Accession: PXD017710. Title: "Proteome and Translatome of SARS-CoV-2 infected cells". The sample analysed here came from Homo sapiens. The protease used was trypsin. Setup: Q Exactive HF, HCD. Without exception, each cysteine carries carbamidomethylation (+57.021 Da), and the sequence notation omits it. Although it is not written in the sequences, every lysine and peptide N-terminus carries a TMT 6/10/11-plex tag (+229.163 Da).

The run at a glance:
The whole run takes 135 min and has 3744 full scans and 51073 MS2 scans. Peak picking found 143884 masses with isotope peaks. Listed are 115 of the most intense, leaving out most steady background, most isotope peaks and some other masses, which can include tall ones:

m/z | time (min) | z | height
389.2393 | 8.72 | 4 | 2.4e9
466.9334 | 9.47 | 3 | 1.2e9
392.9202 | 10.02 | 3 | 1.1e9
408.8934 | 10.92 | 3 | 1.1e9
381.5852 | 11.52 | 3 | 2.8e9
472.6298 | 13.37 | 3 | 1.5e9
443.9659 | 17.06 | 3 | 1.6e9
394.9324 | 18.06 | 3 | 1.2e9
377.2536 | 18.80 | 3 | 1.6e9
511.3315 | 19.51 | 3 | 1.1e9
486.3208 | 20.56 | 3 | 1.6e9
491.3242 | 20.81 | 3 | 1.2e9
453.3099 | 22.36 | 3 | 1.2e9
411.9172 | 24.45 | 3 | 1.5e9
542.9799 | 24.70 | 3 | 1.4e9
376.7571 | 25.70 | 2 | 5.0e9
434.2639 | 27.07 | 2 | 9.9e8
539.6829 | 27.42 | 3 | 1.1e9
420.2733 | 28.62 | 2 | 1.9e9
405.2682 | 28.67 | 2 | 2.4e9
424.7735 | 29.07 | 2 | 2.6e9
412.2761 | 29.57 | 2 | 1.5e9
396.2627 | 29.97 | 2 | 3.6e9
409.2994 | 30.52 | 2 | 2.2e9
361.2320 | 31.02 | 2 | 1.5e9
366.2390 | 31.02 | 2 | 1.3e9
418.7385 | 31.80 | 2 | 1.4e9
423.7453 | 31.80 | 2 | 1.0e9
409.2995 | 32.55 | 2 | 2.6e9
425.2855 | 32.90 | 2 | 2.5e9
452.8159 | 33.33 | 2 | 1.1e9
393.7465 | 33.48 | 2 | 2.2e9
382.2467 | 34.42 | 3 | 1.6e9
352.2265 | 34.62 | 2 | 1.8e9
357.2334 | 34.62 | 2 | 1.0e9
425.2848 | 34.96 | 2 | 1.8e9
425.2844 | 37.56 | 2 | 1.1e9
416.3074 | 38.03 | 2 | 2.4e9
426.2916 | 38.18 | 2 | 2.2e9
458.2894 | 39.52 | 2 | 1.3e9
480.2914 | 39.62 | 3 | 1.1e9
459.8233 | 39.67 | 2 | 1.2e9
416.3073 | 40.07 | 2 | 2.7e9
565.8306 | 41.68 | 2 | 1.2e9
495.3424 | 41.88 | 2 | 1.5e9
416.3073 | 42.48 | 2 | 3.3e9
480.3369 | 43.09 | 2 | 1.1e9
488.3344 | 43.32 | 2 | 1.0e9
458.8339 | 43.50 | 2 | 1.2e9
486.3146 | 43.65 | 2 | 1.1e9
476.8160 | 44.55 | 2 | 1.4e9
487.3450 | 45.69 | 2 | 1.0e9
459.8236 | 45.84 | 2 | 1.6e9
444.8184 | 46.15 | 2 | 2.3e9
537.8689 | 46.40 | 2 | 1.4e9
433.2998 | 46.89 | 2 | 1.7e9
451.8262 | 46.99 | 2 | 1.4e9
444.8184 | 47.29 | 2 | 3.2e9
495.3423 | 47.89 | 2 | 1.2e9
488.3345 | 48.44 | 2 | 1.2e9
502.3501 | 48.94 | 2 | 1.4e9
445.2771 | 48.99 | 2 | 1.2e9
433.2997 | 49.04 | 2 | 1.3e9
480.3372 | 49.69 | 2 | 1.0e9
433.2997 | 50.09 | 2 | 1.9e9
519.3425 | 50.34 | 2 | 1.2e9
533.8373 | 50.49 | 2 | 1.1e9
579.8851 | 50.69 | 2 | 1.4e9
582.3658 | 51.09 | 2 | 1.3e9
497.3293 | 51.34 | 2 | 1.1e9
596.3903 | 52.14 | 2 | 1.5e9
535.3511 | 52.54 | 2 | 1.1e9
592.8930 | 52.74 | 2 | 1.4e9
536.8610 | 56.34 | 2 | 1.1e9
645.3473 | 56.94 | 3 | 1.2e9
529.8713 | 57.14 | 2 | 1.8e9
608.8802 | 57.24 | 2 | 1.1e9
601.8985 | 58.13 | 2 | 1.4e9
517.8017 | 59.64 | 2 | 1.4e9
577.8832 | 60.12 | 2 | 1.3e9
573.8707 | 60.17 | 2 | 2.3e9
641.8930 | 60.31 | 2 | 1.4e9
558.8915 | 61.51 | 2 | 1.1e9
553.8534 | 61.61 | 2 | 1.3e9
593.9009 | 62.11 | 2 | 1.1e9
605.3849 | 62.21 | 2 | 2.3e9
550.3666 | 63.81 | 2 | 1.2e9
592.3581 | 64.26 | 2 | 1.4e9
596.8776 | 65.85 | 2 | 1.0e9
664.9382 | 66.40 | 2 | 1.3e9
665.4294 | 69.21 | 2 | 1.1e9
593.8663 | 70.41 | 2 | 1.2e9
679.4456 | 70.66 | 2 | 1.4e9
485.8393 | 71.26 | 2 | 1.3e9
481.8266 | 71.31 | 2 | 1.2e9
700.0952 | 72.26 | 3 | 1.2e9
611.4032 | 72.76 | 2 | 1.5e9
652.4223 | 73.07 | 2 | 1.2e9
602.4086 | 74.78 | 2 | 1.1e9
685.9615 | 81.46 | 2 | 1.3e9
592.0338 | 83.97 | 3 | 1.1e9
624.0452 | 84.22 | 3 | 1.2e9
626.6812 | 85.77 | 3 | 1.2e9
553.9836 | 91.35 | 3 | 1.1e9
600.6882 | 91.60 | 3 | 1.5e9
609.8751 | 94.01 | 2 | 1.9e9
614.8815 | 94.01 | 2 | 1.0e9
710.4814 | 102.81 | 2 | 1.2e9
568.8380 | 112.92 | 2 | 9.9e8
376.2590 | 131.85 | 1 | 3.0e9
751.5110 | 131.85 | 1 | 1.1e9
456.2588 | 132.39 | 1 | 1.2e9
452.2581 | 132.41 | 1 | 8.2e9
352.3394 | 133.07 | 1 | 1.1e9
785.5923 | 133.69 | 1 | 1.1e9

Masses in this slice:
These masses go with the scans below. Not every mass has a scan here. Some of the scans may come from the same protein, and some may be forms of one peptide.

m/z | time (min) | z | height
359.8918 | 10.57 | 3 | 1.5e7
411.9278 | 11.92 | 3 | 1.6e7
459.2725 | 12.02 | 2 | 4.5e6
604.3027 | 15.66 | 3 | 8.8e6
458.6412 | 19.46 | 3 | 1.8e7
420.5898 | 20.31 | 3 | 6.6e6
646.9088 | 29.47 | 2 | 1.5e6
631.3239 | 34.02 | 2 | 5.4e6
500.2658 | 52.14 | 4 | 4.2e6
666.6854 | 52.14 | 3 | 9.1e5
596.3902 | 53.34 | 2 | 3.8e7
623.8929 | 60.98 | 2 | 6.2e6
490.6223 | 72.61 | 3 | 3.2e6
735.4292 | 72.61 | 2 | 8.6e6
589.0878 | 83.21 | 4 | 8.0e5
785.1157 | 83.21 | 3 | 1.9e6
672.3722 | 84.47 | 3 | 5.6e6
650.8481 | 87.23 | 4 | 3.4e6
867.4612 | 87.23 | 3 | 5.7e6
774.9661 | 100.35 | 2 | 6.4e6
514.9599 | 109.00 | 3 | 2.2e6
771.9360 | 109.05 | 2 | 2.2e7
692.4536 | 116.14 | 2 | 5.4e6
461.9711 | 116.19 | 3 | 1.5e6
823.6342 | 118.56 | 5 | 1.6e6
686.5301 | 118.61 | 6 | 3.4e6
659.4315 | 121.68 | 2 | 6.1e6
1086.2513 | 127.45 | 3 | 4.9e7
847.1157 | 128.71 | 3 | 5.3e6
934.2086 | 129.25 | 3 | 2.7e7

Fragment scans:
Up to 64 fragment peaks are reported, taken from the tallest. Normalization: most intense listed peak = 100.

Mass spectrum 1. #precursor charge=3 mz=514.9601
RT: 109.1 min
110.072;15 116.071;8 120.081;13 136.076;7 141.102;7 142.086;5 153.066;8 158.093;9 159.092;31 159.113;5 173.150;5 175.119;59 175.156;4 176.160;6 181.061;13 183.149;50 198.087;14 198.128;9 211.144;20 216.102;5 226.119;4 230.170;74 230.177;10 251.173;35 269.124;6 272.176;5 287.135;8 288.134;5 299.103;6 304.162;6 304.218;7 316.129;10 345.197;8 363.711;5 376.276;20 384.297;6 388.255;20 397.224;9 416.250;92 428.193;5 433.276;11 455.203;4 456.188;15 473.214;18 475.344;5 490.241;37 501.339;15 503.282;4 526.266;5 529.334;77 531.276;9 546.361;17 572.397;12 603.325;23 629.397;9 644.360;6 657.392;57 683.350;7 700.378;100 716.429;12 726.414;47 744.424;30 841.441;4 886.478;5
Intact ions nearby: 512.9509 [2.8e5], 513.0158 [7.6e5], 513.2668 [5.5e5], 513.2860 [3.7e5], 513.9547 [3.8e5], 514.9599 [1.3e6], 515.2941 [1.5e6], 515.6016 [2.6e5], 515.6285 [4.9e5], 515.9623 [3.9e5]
Candidate peptides: {"WIQSVPIWER": "very strong, 99%"}
Protein: Sulfotransferase 2A1 (SULT2A1, Q06520)
Peaks accounted for: 175.119 y1, 304.162 y2, 490.241 y3, 603.325 y4, 700.378 y5, 886.478 y7, 416.250 b1, 529.334 b2, 657.392 b3, 744.424 b4, 158.093 y1-NH3, 287.135 y2-NH3, 473.214 y3-NH3, 683.350 y5-NH3, 726.414 b4-H2O, 388.255 a1, 501.339 a2, 629.397 a3, 716.429 a4, 183.149 PI-CO internal, 211.144 PI internal, 288.134 WE-CO internal, 316.129 WE internal, 397.224 PIW internal, 526.266 PIWE internal, 159.092 immonium W, 230.170 cleaved tag

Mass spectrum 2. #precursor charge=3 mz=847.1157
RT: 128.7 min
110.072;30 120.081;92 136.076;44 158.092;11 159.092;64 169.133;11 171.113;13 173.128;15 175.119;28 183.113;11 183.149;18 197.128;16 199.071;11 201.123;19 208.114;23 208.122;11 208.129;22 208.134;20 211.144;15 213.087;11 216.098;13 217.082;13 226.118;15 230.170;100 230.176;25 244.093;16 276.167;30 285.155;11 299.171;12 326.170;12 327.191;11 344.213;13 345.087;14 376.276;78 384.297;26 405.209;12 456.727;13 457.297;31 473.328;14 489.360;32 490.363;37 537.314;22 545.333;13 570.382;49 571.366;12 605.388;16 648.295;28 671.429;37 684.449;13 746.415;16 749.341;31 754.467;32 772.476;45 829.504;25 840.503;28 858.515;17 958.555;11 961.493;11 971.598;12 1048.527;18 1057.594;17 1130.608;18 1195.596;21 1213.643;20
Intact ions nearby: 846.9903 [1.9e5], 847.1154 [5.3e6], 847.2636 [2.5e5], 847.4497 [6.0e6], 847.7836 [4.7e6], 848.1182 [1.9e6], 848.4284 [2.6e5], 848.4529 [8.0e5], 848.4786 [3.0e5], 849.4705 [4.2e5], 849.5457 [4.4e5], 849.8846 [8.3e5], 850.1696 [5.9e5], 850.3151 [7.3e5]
Candidate peptides: {"NILTTWGDTIFSIVTGGEETR": "very strong, 99%"}
Protein: Transport and Golgi organization protein 1 homolog (MIA3, Q5JRA6)
Peaks accounted for: 175.119 y1, 276.167 y2, 405.209 y3, 648.295 y6, 749.341 y7, 961.493 y9, 1048.527 y10, 1195.596 y11, 344.213 b1, 457.297 b2, 570.382 b3, 671.429 b4, 772.476 b5, 958.555 b6, 1130.608 b8, 158.092 y1-NH3, 754.467 b5-H2O, 1213.643 b9-H2O, 216.098 TGG internal, 244.093 GGE internal, 120.081 immonium F, 159.092 immonium W, 230.170 cleaved tag
Likely interfering peptide: IDLLSSLIYVSQN (2+, m/z 847.48): 571.366 b3, 684.449 b4, 858.515 b6, 971.598 b7

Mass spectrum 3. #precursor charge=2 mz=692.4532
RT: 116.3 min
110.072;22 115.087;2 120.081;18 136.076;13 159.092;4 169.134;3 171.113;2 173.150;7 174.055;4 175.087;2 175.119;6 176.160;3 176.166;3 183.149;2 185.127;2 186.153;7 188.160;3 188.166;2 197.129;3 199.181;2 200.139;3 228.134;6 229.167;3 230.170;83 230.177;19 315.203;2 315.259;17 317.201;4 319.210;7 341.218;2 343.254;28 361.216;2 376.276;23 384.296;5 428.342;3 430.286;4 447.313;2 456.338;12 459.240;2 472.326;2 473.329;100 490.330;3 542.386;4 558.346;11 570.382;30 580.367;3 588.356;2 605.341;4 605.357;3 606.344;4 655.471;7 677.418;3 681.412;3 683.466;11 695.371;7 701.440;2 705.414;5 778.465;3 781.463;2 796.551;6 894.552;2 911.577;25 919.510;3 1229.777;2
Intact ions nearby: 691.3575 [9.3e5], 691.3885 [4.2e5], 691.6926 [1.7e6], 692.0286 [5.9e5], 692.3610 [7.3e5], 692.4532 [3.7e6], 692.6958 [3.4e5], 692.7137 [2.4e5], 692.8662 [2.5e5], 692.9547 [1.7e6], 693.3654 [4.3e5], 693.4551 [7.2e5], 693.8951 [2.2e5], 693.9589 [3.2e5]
Candidate peptides: {"LLNILDPK": "very strong, 99%"}
Protein: CTD small phosphatase-like protein 2 (CTDSPL2, Q05D32)
Peaks accounted for: 376.276 y1, 473.329 y2, 588.356 y3, 701.440 y4, 343.254 b1, 456.338 b2, 570.382 b3, 683.466 b4, 796.551 b5, 911.577 b6, 894.552 b6-NH3, 315.259 a1, 428.342 a2, 542.386 a3, 655.471 a4, 200.139 LN-CO internal, 228.134 LN internal, 341.218 LNI internal, 230.170 cleaved tag

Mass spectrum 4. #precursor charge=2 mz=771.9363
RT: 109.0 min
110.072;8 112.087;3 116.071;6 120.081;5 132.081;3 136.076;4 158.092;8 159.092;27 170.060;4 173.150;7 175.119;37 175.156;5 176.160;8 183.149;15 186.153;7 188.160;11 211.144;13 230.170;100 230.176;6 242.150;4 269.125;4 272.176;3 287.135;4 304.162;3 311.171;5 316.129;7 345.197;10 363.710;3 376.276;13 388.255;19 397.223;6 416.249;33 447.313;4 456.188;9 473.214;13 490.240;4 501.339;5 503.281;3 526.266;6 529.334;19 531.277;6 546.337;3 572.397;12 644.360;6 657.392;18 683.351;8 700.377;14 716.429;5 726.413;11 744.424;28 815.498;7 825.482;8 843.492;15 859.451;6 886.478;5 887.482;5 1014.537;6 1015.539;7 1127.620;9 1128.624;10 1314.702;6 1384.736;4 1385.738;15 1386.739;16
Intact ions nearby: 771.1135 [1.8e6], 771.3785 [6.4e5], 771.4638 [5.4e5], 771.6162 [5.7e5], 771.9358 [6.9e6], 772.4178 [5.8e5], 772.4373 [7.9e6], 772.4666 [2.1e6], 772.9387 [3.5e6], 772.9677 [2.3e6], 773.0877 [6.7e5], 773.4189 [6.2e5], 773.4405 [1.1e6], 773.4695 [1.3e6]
The same neutral mass as scan 1, in a different charge state and at about the same time. Recurring here: that scan's b2, b3, b4, y1, y2, y3, y5 and y7.
Candidate peptides: {"WIQSVPIWER": "very strong, 99%"}
Protein: Sulfotransferase 2A1 (SULT2A1, Q06520)
Peaks accounted for: 175.119 y1, 304.162 y2, 490.240 y3, 700.377 y5, 886.478 y7, 1014.537 y8, 1127.620 y9, 416.249 b1, 529.334 b2, 657.392 b3, 744.424 b4, 843.492 b5, 158.092 y1-NH3, 287.135 y2-NH3, 473.214 y3-NH3, 683.351 y5-NH3, 726.413 b4-H2O, 825.482 b5-H2O, 388.255 a1, 501.339 a2, 716.429 a4, 815.498 a5, 183.149 PI-CO internal, 211.144 PI internal, 242.150 IQ internal, 316.129 WE internal, 397.223 PIW internal, 526.266 PIWE internal, 112.087 immonium R-NH3, 159.092 immonium W, 230.170 cleaved tag, 887.482 y7 isotope, 1015.539 y8 isotope, 1128.624 y9 isotope

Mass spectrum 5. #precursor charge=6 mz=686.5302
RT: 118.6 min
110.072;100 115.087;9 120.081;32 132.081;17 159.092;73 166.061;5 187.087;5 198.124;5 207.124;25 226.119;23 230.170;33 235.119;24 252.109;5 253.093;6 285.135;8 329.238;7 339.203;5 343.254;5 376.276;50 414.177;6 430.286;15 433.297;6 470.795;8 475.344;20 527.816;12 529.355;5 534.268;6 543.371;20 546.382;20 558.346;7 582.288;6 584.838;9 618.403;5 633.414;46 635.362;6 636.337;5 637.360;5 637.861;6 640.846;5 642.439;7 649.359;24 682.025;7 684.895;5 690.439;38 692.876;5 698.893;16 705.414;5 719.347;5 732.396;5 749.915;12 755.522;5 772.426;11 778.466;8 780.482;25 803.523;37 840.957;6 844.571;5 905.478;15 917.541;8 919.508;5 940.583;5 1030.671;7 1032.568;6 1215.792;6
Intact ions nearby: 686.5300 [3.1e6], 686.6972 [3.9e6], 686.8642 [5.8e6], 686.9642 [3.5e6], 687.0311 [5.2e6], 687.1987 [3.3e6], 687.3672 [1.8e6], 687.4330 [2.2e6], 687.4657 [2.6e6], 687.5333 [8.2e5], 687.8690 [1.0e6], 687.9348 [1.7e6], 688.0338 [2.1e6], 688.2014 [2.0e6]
Candidate peptides: {"VTLFLHNNEVFHEPHIADSWPQLQDHFSAVK": "very strong, 99%"}
Protein: Multifunctional procollagen lysine hydroxylase and glycosyltransferase LH3 (PLOD3, O60568)
Peaks accounted for: 376.276 y1, 475.344 y2, 546.382 y3, 633.414 y4, 780.482 y5, 917.541 y6, 1032.568 y7, 637.360 y9^2+, 749.915 y11^2+, 329.238 b1, 430.286 b2, 543.371 b3, 690.439 b4, 803.523 b5, 940.583 b6, 470.795 b6^2+, 527.816 b7^2+, 584.838 b8^2+, 649.359 b9^2+, 698.893 b10^2+, 772.426 b11^2+, 840.957 b12^2+, 905.478 b13^2+, 636.337 b14^3+, 682.025 b15^3+, 529.355 y3-NH3, 692.876 y10-NH3^2+, 640.846 b9-NH3^2+, 198.124 PQ-CO internal, 207.124 PH-CO internal, 226.119 PQ internal, 235.119 PH internal, 252.109 HN internal, 253.093 DH internal, 285.135 FH internal, 339.203 PQL internal, 414.177 FHE internal, 534.268 PHIAD internal, 582.288 PQLQD internal, 719.347 PQLQDH internal, 110.072 immonium H, 120.081 immonium F, 159.092 immonium W, 230.170 cleaved tag, 637.861 y9^2+ isotope
Likely interfering peptide: LSVLLLEK (2+, m/z 686.96): 618.403 y3, 642.439 b4, 755.522 b5, 844.571 y5, 1030.671 y7

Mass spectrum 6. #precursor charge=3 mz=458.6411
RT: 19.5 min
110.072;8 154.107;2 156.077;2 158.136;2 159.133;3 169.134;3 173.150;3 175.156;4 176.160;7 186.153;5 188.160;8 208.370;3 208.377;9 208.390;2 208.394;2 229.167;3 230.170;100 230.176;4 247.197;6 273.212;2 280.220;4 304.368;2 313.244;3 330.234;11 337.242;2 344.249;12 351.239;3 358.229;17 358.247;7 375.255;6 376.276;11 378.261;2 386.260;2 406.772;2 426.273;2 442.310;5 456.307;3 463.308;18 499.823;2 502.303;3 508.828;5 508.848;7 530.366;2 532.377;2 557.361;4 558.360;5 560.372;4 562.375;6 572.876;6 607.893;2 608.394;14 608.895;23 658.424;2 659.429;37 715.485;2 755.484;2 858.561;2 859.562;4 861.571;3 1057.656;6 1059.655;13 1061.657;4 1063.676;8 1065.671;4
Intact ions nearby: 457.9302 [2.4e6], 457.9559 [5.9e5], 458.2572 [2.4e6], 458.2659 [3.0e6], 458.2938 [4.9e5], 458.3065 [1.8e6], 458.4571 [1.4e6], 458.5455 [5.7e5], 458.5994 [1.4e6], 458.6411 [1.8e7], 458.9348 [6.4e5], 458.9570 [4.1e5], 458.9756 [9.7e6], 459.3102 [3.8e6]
Candidate peptides: {"GAKPSVK": "moderate, 65%", "GAKPVSK": "very weak, 20%"}
Protein: Adenomatous polyposis coli protein (APC, P25054), if the peptide is right
Peaks accounted for under the best match: 376.276 y1, 562.375 y3, 659.429 y4, 508.848 y5^2+, 358.229 b2, 715.485 b3, 358.247 b3^2+, 406.772 b4^2+, 499.823 b6^2+, 330.234 a2, 230.170 cleaved tag

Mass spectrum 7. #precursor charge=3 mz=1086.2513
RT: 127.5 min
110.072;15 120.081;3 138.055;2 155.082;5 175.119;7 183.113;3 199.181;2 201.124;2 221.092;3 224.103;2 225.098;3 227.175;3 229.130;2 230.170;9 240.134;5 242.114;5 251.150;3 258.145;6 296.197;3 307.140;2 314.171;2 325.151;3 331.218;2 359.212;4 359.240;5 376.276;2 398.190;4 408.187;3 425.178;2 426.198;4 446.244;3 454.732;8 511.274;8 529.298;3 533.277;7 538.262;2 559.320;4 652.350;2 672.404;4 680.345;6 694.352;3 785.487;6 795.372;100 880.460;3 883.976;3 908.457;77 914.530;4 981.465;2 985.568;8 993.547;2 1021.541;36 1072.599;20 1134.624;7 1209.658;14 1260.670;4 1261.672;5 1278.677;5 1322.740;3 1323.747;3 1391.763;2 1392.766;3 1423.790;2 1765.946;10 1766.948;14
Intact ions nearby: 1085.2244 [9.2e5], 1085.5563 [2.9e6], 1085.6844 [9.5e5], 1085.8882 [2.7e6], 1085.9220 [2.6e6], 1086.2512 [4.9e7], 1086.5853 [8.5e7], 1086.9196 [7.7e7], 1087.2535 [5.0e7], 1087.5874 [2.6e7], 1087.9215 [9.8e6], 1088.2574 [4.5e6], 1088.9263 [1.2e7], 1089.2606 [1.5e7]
Candidate peptides: {"ESSFDIILSGLVPGSTTLHSAEILAEIAR via the M+1 peak": "strong, 90%"}
Protein: Anamorsin (CIAPIN1, Q6FI81)
Peaks accounted for: 175.119 y1, 359.240 y3, 559.320 y5, 672.404 y6, 785.487 y7, 914.530 y8, 985.568 y9, 1072.599 y10, 1209.658 y11, 1322.740 y12, 1423.790 y13, 1765.946 y17, 359.212 b1, 446.244 b2, 533.277 b3, 680.345 b4, 795.372 b5, 908.457 b6, 1021.541 b7, 1134.624 b8, 1278.677 b10, 1391.763 b11, 229.130 y2-NH3, 1260.670 b10-H2O, 331.218 a1, 652.350 a4, 880.460 a6, 993.547 a7, 155.082 PG internal, 183.113 LS-H2O internal, 199.181 II-CO internal, 201.124 LS internal, 224.103 PGS-H2O internal, 225.098 HS internal, 227.175 II internal, 240.134 LSG-H2O internal, 242.114 PGS internal, 251.150 LH internal, 258.145 LSG internal, 314.171 AEI internal, 425.178 HSAE internal, 110.072 immonium H, 120.081 immonium F, 230.170 cleaved tag, 1261.672 b10-H2O isotope, 1323.747 y12 isotope, 1392.766 b11 isotope, 1766.948 y17 isotope

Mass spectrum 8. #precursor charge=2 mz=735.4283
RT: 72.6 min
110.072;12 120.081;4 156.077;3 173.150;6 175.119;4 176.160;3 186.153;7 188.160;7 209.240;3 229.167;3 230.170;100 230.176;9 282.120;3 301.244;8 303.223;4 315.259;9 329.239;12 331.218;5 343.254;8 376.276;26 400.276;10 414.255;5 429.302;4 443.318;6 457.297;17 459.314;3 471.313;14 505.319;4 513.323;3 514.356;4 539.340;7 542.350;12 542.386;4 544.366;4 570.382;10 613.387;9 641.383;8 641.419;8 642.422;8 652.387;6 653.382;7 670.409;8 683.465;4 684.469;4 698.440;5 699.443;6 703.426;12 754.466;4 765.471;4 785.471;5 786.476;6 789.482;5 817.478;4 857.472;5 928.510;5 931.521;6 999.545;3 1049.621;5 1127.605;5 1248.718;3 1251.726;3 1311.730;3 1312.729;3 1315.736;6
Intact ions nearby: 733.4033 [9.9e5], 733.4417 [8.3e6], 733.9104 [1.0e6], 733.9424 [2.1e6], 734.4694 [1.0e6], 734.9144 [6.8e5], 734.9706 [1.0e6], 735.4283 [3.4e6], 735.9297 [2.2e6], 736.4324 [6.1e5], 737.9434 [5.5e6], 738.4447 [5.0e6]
Candidate peptides: {"LGAAAGFNYK": "very strong, 99%"}
Protein: Quinone oxidoreductase PIG3 (TP53I3, Q53FA7)
Peaks accounted for: 376.276 y1, 539.340 y2, 653.382 y3, 857.472 y5, 928.510 y6, 999.545 y7, 1127.605 y9, 343.254 b1, 400.276 b2, 471.313 b3, 542.350 b4, 613.387 b5, 670.409 b6, 817.478 b7, 931.521 b8, 315.259 a1, 443.318 a3, 514.356 a4, 789.482 a7, 120.081 immonium F, 230.170 cleaved tag
Likely interfering peptide: VQLISGPPAK (2+, m/z 734.47): 457.297 b2, 544.366 y3, 570.382 b3, 641.419 y4, 683.465 b4, 698.440 y5, 785.471 y6

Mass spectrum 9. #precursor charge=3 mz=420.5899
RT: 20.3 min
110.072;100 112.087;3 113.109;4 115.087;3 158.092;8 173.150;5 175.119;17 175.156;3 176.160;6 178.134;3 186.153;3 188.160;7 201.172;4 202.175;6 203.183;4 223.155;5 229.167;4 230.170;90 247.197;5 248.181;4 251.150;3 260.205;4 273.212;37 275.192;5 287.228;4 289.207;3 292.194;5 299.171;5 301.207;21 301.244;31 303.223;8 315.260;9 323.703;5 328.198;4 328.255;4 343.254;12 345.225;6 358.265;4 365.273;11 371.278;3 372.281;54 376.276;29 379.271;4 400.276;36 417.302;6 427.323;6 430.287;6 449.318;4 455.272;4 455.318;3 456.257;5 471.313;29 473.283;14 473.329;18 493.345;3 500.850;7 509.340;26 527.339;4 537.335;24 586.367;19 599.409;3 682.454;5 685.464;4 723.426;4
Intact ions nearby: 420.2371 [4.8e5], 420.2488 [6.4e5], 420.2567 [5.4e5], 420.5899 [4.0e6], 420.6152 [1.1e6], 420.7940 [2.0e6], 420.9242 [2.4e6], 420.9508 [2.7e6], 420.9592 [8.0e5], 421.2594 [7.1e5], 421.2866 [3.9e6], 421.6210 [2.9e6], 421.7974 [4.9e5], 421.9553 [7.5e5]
Candidate peptides: {"LGHHLQGLR": "very strong, 99%"}
Protein: Vacuolar protein sorting-associated protein 51 homolog (VPS51, Q9UID3)
Peaks accounted for: 175.119 y1, 345.225 y3, 473.283 y4, 586.367 y5, 723.426 y6, 343.254 b1, 400.276 b2, 537.335 b3, 158.092 y1-NH3, 328.198 y3-NH3, 455.272 y4-H2O, 456.257 y4-NH3, 315.260 a1, 372.281 a2, 509.340 a3, 223.155 HL-CO internal, 251.150 HL internal, 299.171 LQG internal, 110.072 immonium H, 112.087 immonium R-NH3, 230.170 cleaved tag

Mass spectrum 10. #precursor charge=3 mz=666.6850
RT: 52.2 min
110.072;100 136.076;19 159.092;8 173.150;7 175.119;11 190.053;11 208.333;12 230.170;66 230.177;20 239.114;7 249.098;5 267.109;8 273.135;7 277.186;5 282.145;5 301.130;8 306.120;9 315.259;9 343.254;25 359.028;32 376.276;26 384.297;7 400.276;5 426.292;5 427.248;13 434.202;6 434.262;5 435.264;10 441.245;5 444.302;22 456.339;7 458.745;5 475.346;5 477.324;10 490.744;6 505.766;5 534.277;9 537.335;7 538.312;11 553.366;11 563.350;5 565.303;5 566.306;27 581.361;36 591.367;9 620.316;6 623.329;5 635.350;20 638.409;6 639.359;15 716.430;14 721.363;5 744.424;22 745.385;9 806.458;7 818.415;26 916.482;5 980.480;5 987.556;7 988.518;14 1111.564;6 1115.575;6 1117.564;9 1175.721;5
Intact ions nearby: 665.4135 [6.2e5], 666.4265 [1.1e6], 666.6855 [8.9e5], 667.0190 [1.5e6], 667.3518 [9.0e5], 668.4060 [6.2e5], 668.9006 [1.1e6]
Candidate peptides: {"LTHYHEGLPTTWGTR": "very strong, 99%"}
Protein: Multifunctional procollagen lysine hydroxylase and glycosyltransferase LH3 (PLOD3, O60568)
Peaks accounted for: 175.119 y1, 620.316 y5, 721.363 y6, 818.415 y7, 988.518 y9, 1117.564 y10, 343.254 b1, 444.302 b2, 581.361 b3, 744.424 b4, 441.245 b5^2+, 505.766 b6^2+, 534.277 b7^2+, 426.292 b2-H2O, 563.350 b3-H2O, 315.259 a1, 553.366 a3, 716.430 a4, 239.114 TH internal, 249.098 HE-H2O internal, 267.109 HE internal, 273.135 HY-CO internal, 301.130 HY internal, 110.072 immonium H, 136.076 immonium Y, 159.092 immonium W, 230.170 cleaved tag

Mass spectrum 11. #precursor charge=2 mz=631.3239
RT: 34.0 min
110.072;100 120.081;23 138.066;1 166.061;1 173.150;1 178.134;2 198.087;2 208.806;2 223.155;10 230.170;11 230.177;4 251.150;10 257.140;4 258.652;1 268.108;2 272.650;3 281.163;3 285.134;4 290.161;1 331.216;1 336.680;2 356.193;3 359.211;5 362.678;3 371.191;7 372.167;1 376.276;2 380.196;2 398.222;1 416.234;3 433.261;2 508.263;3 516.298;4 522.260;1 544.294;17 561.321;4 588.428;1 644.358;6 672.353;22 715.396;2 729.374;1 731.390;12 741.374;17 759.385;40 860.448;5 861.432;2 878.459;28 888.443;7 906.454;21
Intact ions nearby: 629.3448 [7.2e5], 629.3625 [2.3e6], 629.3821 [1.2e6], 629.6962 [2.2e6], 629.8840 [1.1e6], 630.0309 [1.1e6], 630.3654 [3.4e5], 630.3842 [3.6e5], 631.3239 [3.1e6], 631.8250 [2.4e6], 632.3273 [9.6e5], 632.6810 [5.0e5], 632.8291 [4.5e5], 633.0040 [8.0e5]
Candidate peptides: {"EGQQSFHLS": "very strong, 99%"}
Protein: E3 ubiquitin-protein ligase TRIP12 (TRIP12, Q14669)
Peaks accounted for: 356.193 y3, 359.211 b1, 416.234 b2, 544.294 b3, 672.353 b4, 759.385 b5, 906.454 b6, 522.260 b7^2+, 398.222 b2-H2O, 741.374 b5-H2O, 888.443 b6-H2O, 331.216 a1, 516.298 a3, 644.358 a4, 731.390 a5, 878.459 a6, 223.155 HL-CO internal, 251.150 HL internal, 257.140 FH-CO internal, 285.134 FH internal, 372.167 SFH internal, 110.072 immonium H, 120.081 immonium F, 230.170 cleaved tag

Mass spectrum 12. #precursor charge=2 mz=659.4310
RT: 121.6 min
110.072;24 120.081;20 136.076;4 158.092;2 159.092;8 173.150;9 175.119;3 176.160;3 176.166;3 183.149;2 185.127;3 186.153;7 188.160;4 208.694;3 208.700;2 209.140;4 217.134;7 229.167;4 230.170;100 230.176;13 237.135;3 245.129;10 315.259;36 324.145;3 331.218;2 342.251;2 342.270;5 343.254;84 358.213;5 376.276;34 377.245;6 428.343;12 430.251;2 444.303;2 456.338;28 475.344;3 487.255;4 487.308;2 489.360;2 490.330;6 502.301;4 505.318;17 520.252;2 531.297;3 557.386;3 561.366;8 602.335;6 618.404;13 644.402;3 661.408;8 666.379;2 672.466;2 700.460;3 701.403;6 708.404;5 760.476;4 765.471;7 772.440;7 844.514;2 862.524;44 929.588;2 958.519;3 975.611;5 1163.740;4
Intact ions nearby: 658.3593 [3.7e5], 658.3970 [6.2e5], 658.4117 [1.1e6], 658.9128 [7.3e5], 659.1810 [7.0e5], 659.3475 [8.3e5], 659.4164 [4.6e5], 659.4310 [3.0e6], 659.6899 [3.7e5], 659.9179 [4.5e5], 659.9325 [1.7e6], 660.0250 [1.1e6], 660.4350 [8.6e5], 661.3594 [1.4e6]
Candidate peptides: {"LIPFLEK": "very strong, 99%"}
Protein: CTD small phosphatase-like protein 2 (CTDSPL2, Q05D32)
Peaks accounted for: 376.276 y1, 505.318 y2, 618.404 y3, 765.471 y4, 862.524 y5, 975.611 y6, 343.254 b1, 456.338 b2, 700.460 b4, 487.308 y2-H2O, 844.514 y5-H2O, 315.259 a1, 428.343 a2, 672.466 a4, 217.134 PF-CO internal, 245.129 PF internal, 358.213 IPF internal, 487.255 PFLE internal, 120.081 immonium F, 230.170 cleaved tag

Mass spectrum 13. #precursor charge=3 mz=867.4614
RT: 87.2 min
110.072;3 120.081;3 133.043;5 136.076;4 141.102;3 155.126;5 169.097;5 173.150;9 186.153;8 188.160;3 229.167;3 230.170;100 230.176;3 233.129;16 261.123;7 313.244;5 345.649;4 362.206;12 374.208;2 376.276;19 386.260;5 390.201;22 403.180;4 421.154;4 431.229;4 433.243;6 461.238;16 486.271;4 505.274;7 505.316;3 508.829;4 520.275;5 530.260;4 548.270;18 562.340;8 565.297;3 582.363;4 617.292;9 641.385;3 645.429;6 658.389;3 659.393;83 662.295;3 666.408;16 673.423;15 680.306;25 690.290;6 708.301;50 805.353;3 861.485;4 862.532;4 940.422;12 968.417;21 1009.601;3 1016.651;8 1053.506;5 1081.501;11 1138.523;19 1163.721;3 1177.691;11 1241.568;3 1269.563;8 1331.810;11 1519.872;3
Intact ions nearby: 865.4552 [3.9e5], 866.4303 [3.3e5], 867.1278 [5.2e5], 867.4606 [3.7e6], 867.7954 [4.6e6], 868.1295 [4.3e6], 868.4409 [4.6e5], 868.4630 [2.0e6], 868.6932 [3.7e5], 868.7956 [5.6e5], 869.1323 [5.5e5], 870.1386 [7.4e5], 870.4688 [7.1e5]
Candidate peptides: {"CASCPYLGMPAFKPGEK": "very strong, 99%"}
Protein: Anamorsin (CIAPIN1, Q6FI81)
Peaks accounted for: 376.276 y1, 505.316 y2, 562.340 y3, 659.393 y4, 1016.651 y5, 508.829 y5^2+, 1163.721 y6, 582.363 y6^2+, 1331.810 y8, 666.408 y8^2+, 1519.872 y10, 390.201 b1, 461.238 b2, 548.270 b3, 708.301 b4, 805.353 b5, 968.417 b6, 1081.501 b7, 1138.523 b8, 1269.563 b9, 641.385 y4-H2O, 530.260 b3-H2O, 690.290 b4-H2O, 362.206 a1, 433.243 a2, 520.275 a3, 680.306 a4, 940.422 a6, 1053.506 a7, 1241.568 a9, 141.102 PA-CO internal, 169.097 PA internal, 233.129 PY-CO internal, 261.123 PY internal, 374.208 PYL internal, 421.154 CPY internal, 431.229 PYLG internal, 673.423 PAFK internal, 120.081 immonium F, 133.043 immonium C(cam), 136.076 immonium Y, 230.170 cleaved tag

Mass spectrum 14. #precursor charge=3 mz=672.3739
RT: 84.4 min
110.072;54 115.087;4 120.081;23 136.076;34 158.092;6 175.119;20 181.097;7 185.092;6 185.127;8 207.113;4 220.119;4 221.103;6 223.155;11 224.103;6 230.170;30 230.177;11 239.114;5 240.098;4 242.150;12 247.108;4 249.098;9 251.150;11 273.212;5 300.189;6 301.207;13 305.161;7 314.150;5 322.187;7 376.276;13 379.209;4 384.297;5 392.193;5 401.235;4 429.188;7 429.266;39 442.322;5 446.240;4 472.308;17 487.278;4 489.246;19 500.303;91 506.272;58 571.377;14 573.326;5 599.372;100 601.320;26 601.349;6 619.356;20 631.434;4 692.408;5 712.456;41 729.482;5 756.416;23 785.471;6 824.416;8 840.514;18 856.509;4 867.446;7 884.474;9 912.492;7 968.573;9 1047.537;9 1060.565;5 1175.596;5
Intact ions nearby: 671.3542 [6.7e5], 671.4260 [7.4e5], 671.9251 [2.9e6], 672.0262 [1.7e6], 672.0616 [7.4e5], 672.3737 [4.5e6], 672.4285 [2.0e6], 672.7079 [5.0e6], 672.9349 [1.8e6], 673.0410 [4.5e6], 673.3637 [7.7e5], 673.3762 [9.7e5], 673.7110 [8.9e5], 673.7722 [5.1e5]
Candidate peptides: {"AQAVLQQYQHLPSFR": "very strong, 99%"}
Protein: Vacuolar protein sorting-associated protein 51 homolog (VPS51, Q9UID3)
Peaks accounted for: 175.119 y1, 322.187 y2, 506.272 y4, 619.356 y5, 756.416 y6, 884.474 y7, 1047.537 y8, 1175.596 y9, 301.207 b1, 429.266 b2, 500.303 b3, 599.372 b4, 712.456 b5, 840.514 b6, 968.573 b7, 158.092 y1-NH3, 305.161 y2-NH3, 392.193 y3-NH3, 489.246 y4-NH3, 601.349 y5-H2O, 867.446 y7-NH3, 912.492 b14-NH3^2+, 273.212 a1, 472.308 a3, 571.377 a4, 185.092 PS internal, 223.155 HL-CO internal, 242.150 LQ internal, 251.150 HL internal, 379.209 QHL internal, 429.188 YQH internal, 110.072 immonium H, 120.081 immonium F, 136.076 immonium Y, 230.170 cleaved tag

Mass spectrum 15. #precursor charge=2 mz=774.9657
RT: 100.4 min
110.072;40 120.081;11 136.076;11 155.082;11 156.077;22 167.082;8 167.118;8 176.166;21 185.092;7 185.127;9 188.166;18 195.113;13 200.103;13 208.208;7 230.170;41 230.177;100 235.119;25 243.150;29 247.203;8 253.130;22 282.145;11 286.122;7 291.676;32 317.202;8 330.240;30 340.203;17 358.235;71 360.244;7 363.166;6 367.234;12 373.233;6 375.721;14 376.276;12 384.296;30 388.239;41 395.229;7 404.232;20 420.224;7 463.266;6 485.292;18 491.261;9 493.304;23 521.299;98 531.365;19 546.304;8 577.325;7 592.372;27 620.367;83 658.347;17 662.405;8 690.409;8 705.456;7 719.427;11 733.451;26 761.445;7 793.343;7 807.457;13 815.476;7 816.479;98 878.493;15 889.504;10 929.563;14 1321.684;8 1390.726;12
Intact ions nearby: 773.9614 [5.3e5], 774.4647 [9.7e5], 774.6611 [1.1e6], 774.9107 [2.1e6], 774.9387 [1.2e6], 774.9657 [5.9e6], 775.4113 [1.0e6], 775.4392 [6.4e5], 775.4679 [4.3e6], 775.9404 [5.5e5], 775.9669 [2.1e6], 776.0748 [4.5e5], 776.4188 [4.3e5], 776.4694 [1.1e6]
Candidate peptides: no reliable match

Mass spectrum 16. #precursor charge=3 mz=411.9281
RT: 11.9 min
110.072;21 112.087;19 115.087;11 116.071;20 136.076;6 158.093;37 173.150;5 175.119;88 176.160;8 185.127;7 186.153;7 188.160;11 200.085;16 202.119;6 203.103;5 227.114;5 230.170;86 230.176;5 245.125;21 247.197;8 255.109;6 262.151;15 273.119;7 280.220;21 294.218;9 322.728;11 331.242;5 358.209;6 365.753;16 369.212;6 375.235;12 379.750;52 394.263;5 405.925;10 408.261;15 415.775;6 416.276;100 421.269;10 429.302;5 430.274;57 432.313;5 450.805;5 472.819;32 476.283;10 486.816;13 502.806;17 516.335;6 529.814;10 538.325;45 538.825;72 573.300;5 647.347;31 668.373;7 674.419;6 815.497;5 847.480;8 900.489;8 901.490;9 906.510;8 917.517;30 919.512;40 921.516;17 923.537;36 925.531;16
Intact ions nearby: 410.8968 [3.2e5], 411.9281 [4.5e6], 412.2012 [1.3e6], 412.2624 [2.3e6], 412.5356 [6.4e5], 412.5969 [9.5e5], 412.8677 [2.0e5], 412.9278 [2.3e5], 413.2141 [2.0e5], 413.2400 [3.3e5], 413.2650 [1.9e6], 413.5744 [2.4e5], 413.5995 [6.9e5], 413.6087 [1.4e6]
Candidate peptides: {"KGNTLSR": "very strong, 99%"}
Protein: Nucleolar protein 16 (NOP16, Q9Y3C1)
Peaks accounted for: 175.119 y1, 262.151 y2, 375.235 y3, 476.283 y4, 647.347 y6, 294.218 b1^2+, 322.728 b2^2+, 379.750 b3^2+, 430.274 b4^2+, 486.816 b5^2+, 158.093 y1-NH3, 245.125 y2-NH3, 358.209 y3-NH3, 573.300 y5-NH3, 421.269 b4-H2O^2+, 405.925 precursor-H2O^3+, 255.109 GNT-H2O internal, 273.119 GNT internal, 112.087 immonium R-NH3, 230.170 cleaved tag

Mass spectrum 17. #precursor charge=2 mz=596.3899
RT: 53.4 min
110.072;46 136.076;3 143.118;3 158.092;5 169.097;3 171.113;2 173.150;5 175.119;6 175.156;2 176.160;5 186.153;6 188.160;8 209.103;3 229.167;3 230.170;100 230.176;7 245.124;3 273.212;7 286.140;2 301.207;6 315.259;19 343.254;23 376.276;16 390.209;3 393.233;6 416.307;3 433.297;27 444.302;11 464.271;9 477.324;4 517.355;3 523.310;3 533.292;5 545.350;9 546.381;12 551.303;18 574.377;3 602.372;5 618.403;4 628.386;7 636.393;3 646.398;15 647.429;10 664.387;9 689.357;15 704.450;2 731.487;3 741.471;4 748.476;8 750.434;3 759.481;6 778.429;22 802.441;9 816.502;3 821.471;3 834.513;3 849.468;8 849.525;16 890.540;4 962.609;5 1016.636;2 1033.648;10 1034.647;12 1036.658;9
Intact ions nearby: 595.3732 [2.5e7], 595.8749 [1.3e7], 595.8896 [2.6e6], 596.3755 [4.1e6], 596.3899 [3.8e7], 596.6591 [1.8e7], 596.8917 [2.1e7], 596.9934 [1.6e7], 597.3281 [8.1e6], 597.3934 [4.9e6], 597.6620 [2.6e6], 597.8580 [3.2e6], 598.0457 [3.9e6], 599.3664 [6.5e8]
Candidate peptides: {"LTTTIGK": "moderate, 70%", "LTTTLGK": "very weak, 30%"}
Protein: Glypican-3 (GPC3, P51654) (or a close relative)
Peaks accounted for under the best match: 376.276 y1, 433.297 y2, 546.381 y3, 647.429 y4, 748.476 y5, 849.525 y6, 343.254 b1, 444.302 b2, 545.350 b3, 646.398 b4, 759.481 b5, 816.502 b6, 628.386 b4-H2O, 741.471 b5-H2O, 315.259 a1, 416.307 a2, 517.355 a3, 618.403 a4, 731.487 a5, 230.170 cleaved tag

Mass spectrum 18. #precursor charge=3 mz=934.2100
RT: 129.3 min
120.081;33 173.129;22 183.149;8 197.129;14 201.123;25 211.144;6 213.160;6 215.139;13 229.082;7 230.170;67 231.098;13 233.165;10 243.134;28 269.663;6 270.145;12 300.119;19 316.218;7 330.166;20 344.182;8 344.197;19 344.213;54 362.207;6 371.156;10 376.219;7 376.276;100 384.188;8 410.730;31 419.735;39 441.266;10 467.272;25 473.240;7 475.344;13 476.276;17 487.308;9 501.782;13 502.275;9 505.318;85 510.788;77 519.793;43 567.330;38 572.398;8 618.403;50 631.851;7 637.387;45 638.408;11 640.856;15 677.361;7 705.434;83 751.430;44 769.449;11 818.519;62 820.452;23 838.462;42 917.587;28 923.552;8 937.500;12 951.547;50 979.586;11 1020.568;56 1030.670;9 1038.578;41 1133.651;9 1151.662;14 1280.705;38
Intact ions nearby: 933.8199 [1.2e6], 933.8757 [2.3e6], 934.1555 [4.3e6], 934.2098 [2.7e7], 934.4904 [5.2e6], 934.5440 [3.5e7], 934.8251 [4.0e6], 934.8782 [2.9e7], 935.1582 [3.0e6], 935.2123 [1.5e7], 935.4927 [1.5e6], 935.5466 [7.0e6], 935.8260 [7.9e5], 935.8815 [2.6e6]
Candidate peptides: {"NPPVNSLSLEFLTELVISLEK": "very strong, 99%"}
Protein: Enoyl-CoA delta isomerase 1, mitochondrial (ECI1, P42126)
Peaks accounted for: 376.276 y1, 505.318 y2, 618.403 y3, 705.434 y4, 818.519 y5, 917.587 y6, 1030.670 y7, 344.213 b1, 441.266 b2, 637.387 b4, 751.430 b5, 838.462 b6, 951.547 b7, 1038.578 b8, 1151.662 b9, 1280.705 b10, 487.308 y2-H2O, 820.452 b6-H2O, 1020.568 b8-H2O, 1133.651 b9-H2O, 316.218 a1, 923.552 a7, 173.129 SL-CO internal, 197.129 PV internal, 201.123 SL internal, 213.160 LV internal, 215.139 LT internal, 231.098 TE internal, 243.134 LE internal, 330.166 SLE internal, 344.182 LTE internal, 344.197 FLT-H2O internal, 362.207 FLT internal, 120.081 immonium F, 230.170 cleaved tag

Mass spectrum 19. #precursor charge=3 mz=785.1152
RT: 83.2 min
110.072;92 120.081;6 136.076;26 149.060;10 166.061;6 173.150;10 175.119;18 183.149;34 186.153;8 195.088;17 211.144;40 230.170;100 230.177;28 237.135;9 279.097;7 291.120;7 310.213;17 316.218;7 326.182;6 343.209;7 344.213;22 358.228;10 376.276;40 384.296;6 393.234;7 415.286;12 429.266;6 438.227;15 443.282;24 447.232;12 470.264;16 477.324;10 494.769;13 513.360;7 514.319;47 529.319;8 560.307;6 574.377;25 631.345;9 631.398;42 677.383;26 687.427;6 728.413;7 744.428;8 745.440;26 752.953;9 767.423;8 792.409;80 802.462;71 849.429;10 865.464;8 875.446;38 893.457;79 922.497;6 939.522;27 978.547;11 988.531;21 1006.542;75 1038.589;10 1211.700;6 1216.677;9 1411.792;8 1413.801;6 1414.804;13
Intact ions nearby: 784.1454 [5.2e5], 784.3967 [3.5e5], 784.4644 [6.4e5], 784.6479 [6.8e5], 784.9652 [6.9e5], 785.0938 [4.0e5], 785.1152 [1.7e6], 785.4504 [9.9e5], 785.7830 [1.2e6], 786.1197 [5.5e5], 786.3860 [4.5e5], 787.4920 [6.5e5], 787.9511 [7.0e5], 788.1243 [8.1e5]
Candidate peptides: {"NVAYDTLPIVVHGNGPTK": "very strong, 99%"}
Protein: Multifunctional procollagen lysine hydroxylase and glycosyltransferase LH3 (PLOD3, O60568)
Peaks accounted for: 376.276 y1, 477.324 y2, 574.377 y3, 631.398 y4, 745.440 y5, 802.462 y6, 939.522 y7, 470.264 y7^2+, 1038.589 y8, 344.213 b1, 443.282 b2, 514.319 b3, 677.383 b4, 792.409 b5, 893.457 b6, 1006.542 b7, 1216.677 b9, 1414.804 b11, 728.413 y5-NH3, 922.497 y7-NH3, 875.446 b6-H2O, 988.531 b7-H2O, 316.218 a1, 415.286 a2, 865.464 a6, 978.547 a7, 183.149 LP-CO internal, 195.088 HG internal, 211.144 LP internal, 237.135 VH internal, 279.097 YD internal, 310.213 PIV internal, 110.072 immonium H, 136.076 immonium Y, 230.170 cleaved tag

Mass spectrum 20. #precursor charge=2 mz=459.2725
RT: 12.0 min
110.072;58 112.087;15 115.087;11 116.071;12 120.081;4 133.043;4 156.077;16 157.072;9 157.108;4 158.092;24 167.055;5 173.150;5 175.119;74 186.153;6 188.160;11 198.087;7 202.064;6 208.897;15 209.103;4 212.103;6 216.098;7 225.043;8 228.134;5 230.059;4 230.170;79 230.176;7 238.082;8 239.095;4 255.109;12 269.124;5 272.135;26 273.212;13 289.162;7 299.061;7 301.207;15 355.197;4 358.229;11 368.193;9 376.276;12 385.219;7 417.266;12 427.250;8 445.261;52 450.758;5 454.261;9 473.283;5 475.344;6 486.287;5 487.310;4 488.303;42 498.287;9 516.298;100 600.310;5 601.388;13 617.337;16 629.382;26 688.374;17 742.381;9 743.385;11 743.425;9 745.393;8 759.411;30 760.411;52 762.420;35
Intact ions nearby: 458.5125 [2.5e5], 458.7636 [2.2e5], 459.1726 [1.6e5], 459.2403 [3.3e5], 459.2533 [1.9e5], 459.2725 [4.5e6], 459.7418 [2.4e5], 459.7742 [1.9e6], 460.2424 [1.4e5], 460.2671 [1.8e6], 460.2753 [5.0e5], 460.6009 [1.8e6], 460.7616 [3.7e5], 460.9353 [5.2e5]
Candidate peptides: {"AGSALNR": "very strong, 99%"}
Protein: Aconitate hydratase, mitochondrial (ACO2, Q99798)
Peaks accounted for: 175.119 y1, 289.162 y2, 473.283 y4, 617.337 y6, 301.207 b1, 358.229 b2, 445.261 b3, 516.298 b4, 629.382 b5, 743.425 b6, 157.108 y1-H2O, 158.092 y1-NH3, 272.135 y2-NH3, 385.219 y3-NH3, 600.310 y6-NH3, 427.250 b3-H2O, 498.287 b4-H2O, 273.212 a1, 417.266 a3, 488.303 a4, 601.388 a5, 450.758 precursor-NH3^2+, 198.087 GSA-H2O internal, 216.098 GSA internal, 228.134 LN internal, 112.087 immonium R-NH3, 230.170 cleaved tag

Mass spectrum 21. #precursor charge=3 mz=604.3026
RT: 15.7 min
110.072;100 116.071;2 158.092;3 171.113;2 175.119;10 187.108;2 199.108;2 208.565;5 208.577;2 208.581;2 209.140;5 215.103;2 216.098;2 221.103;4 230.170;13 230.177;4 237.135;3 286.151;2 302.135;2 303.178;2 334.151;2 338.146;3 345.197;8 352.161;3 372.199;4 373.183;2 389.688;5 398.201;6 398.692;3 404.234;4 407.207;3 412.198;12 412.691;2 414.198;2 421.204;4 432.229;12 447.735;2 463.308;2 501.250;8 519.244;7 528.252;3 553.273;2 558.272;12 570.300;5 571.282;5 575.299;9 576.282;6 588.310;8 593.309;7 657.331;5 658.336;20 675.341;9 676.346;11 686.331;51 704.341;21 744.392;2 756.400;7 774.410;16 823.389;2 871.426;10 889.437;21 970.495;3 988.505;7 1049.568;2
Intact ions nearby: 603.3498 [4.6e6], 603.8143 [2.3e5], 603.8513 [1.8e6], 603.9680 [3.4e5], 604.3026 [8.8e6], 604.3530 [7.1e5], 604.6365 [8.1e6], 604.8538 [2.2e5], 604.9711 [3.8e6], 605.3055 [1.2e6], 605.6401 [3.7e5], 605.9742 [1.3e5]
Candidate peptides: none found

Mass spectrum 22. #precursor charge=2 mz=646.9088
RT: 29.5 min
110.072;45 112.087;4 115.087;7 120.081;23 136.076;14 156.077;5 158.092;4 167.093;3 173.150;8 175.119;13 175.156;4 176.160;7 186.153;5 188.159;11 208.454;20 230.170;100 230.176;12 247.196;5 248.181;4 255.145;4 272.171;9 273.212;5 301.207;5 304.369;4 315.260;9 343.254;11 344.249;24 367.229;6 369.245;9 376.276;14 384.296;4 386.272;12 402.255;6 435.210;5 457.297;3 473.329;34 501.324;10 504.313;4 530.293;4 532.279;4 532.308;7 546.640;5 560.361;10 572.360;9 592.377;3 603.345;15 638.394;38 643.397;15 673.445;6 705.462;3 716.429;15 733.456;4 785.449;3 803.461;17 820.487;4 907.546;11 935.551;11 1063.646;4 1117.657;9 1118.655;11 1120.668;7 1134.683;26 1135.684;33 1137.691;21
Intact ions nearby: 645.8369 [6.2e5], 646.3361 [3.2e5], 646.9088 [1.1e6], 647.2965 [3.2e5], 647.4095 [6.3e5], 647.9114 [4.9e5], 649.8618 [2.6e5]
Candidate peptides: {"RYALSPK": "very strong, 99%"}
Protein: Protein FAM98B (FAM98B, Q52LJ0)
Peaks accounted for: 376.276 y1, 473.329 y2, 560.361 y3, 673.445 y4, 907.546 y6, 386.272 b1, 733.456 b4, 367.229 b4^2+, 820.487 b5, 532.308 b2-NH3, 603.345 b3-NH3, 716.429 b4-NH3, 803.461 b5-NH3, 592.377 a3, 705.462 a4, 638.394 precursor-NH3^2+, 112.087 immonium R-NH3, 136.076 immonium Y, 230.170 cleaved tag

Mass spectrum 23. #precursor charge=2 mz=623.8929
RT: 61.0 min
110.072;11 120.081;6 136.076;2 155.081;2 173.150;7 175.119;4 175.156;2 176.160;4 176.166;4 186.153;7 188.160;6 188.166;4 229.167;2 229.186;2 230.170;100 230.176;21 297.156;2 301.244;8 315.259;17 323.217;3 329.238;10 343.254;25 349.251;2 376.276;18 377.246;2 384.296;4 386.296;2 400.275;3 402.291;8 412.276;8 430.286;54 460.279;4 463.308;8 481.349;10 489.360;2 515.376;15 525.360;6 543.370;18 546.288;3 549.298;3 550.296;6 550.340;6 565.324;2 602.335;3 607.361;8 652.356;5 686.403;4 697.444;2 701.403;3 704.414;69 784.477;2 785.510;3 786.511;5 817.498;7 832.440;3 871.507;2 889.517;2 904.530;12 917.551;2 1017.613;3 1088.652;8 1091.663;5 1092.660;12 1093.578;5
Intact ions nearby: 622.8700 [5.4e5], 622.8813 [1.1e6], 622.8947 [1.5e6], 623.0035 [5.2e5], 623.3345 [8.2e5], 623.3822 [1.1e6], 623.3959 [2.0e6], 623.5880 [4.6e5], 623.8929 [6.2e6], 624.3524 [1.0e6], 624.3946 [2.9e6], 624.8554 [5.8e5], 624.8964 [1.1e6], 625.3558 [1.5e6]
Candidate peptides: {"LSLPGSSK": "very strong, 99%"}
Protein: E3 ubiquitin-protein ligase TRIP12 (TRIP12, Q14669)
Peaks accounted for: 376.276 y1, 463.308 y2, 550.340 y3, 607.361 y4, 704.414 y5, 817.498 y6, 904.530 y7, 343.254 b1, 430.286 b2, 543.370 b3, 697.444 b5, 784.477 b6, 871.507 b7, 686.403 y5-H2O, 412.276 b2-H2O, 525.360 b3-H2O, 315.259 a1, 402.291 a2, 515.376 a3, 155.081 PG internal, 230.170 cleaved tag

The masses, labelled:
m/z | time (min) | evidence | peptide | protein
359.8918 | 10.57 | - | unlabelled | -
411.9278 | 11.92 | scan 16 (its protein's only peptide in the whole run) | KGNTLSR | NOP16 (rests on one peptide)
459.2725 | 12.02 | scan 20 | AGSALNR | ACO2
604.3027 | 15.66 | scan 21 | unlabelled | -
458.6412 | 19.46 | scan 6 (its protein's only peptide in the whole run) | GAKPSVK (uncertain) | APC, if the peptide is right (rests on one peptide)
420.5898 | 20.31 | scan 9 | LGHHLQGLR | VPS51
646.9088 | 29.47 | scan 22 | RYALSPK | FAM98B
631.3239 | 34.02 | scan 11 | EGQQSFHLS | TRIP12
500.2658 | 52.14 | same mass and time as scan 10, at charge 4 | LTHYHEGLPTTWGTR | PLOD3
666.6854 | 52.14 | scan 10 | LTHYHEGLPTTWGTR | PLOD3
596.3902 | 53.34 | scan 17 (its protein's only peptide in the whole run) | LTTTIGK (I or L uncertain) | GPC3 (or a close relative) (rests on one peptide)
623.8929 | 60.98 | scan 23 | LSLPGSSK | TRIP12
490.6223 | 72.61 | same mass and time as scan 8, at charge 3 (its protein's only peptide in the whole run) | LGAAAGFNYK | TP53I3 (rests on one peptide)
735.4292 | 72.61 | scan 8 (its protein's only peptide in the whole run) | LGAAAGFNYK | TP53I3 (rests on one peptide)
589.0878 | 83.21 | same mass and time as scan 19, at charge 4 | NVAYDTLPIVVHGNGPTK | PLOD3
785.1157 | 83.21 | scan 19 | NVAYDTLPIVVHGNGPTK | PLOD3
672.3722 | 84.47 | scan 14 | AQAVLQQYQHLPSFR | VPS51
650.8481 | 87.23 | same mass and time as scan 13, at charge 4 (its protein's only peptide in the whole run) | CASCPYLGMPAFKPGEK | CIAPIN1 (rests on one peptide)
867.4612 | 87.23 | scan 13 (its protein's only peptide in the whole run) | CASCPYLGMPAFKPGEK | CIAPIN1 (rests on one peptide)
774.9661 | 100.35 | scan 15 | unlabelled | -
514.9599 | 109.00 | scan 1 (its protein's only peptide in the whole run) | WIQSVPIWER | SULT2A1 (rests on one peptide)
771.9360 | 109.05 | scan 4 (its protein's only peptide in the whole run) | WIQSVPIWER | SULT2A1 (rests on one peptide)
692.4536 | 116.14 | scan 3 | LLNILDPK | CTDSPL2
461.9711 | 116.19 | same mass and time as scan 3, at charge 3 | LLNILDPK | CTDSPL2
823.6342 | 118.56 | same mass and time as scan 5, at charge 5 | VTLFLHNNEVFHEPHIADSWPQLQDHFSAVK | PLOD3
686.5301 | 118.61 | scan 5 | VTLFLHNNEVFHEPHIADSWPQLQDHFSAVK | PLOD3
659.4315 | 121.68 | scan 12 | LIPFLEK | CTDSPL2
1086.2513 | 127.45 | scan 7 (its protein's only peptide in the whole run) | ESSFDIILSGLVPGSTTLHSAEILAEIAR via the M+1 peak | CIAPIN1 (rests on one peptide)
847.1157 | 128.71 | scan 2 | NILTTWGDTIFSIVTGGEETR | MIA3
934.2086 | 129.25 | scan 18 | NPPVNSLSLEFLTELVISLEK | ECI1

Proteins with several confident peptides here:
- Scans 3 and 12: 2 peptides of CTD small phosphatase-like protein 2 (CTDSPL2, Q05D32). These scans cover residues 359-366 and 435-441 of its 466 residues.
- Scans 5, 10 and 19: 3 peptides of Multifunctional procollagen lysine hydroxylase and glycosyltransferase LH3 (PLOD3, O60568). These scans cover residues 242-259, 328-358 and 715-729 of its 738 residues.
- Scans 7 and 13: 2 peptides of Anamorsin (CIAPIN1, Q6FI81). These scans cover residues 57-85 and 285-301 of its 312 residues.
- Scans 9 and 14: 2 peptides of Vacuolar protein sorting-associated protein 51 homolog (VPS51, Q9UID3). These scans cover residues 206-220 and 407-415 of its 782 residues.
- Scans 11 and 23: 2 peptides of E3 ubiquitin-protein ligase TRIP12 (TRIP12, Q14669). These scans cover residues 277-284 and 1984-1992 of its 1992 residues.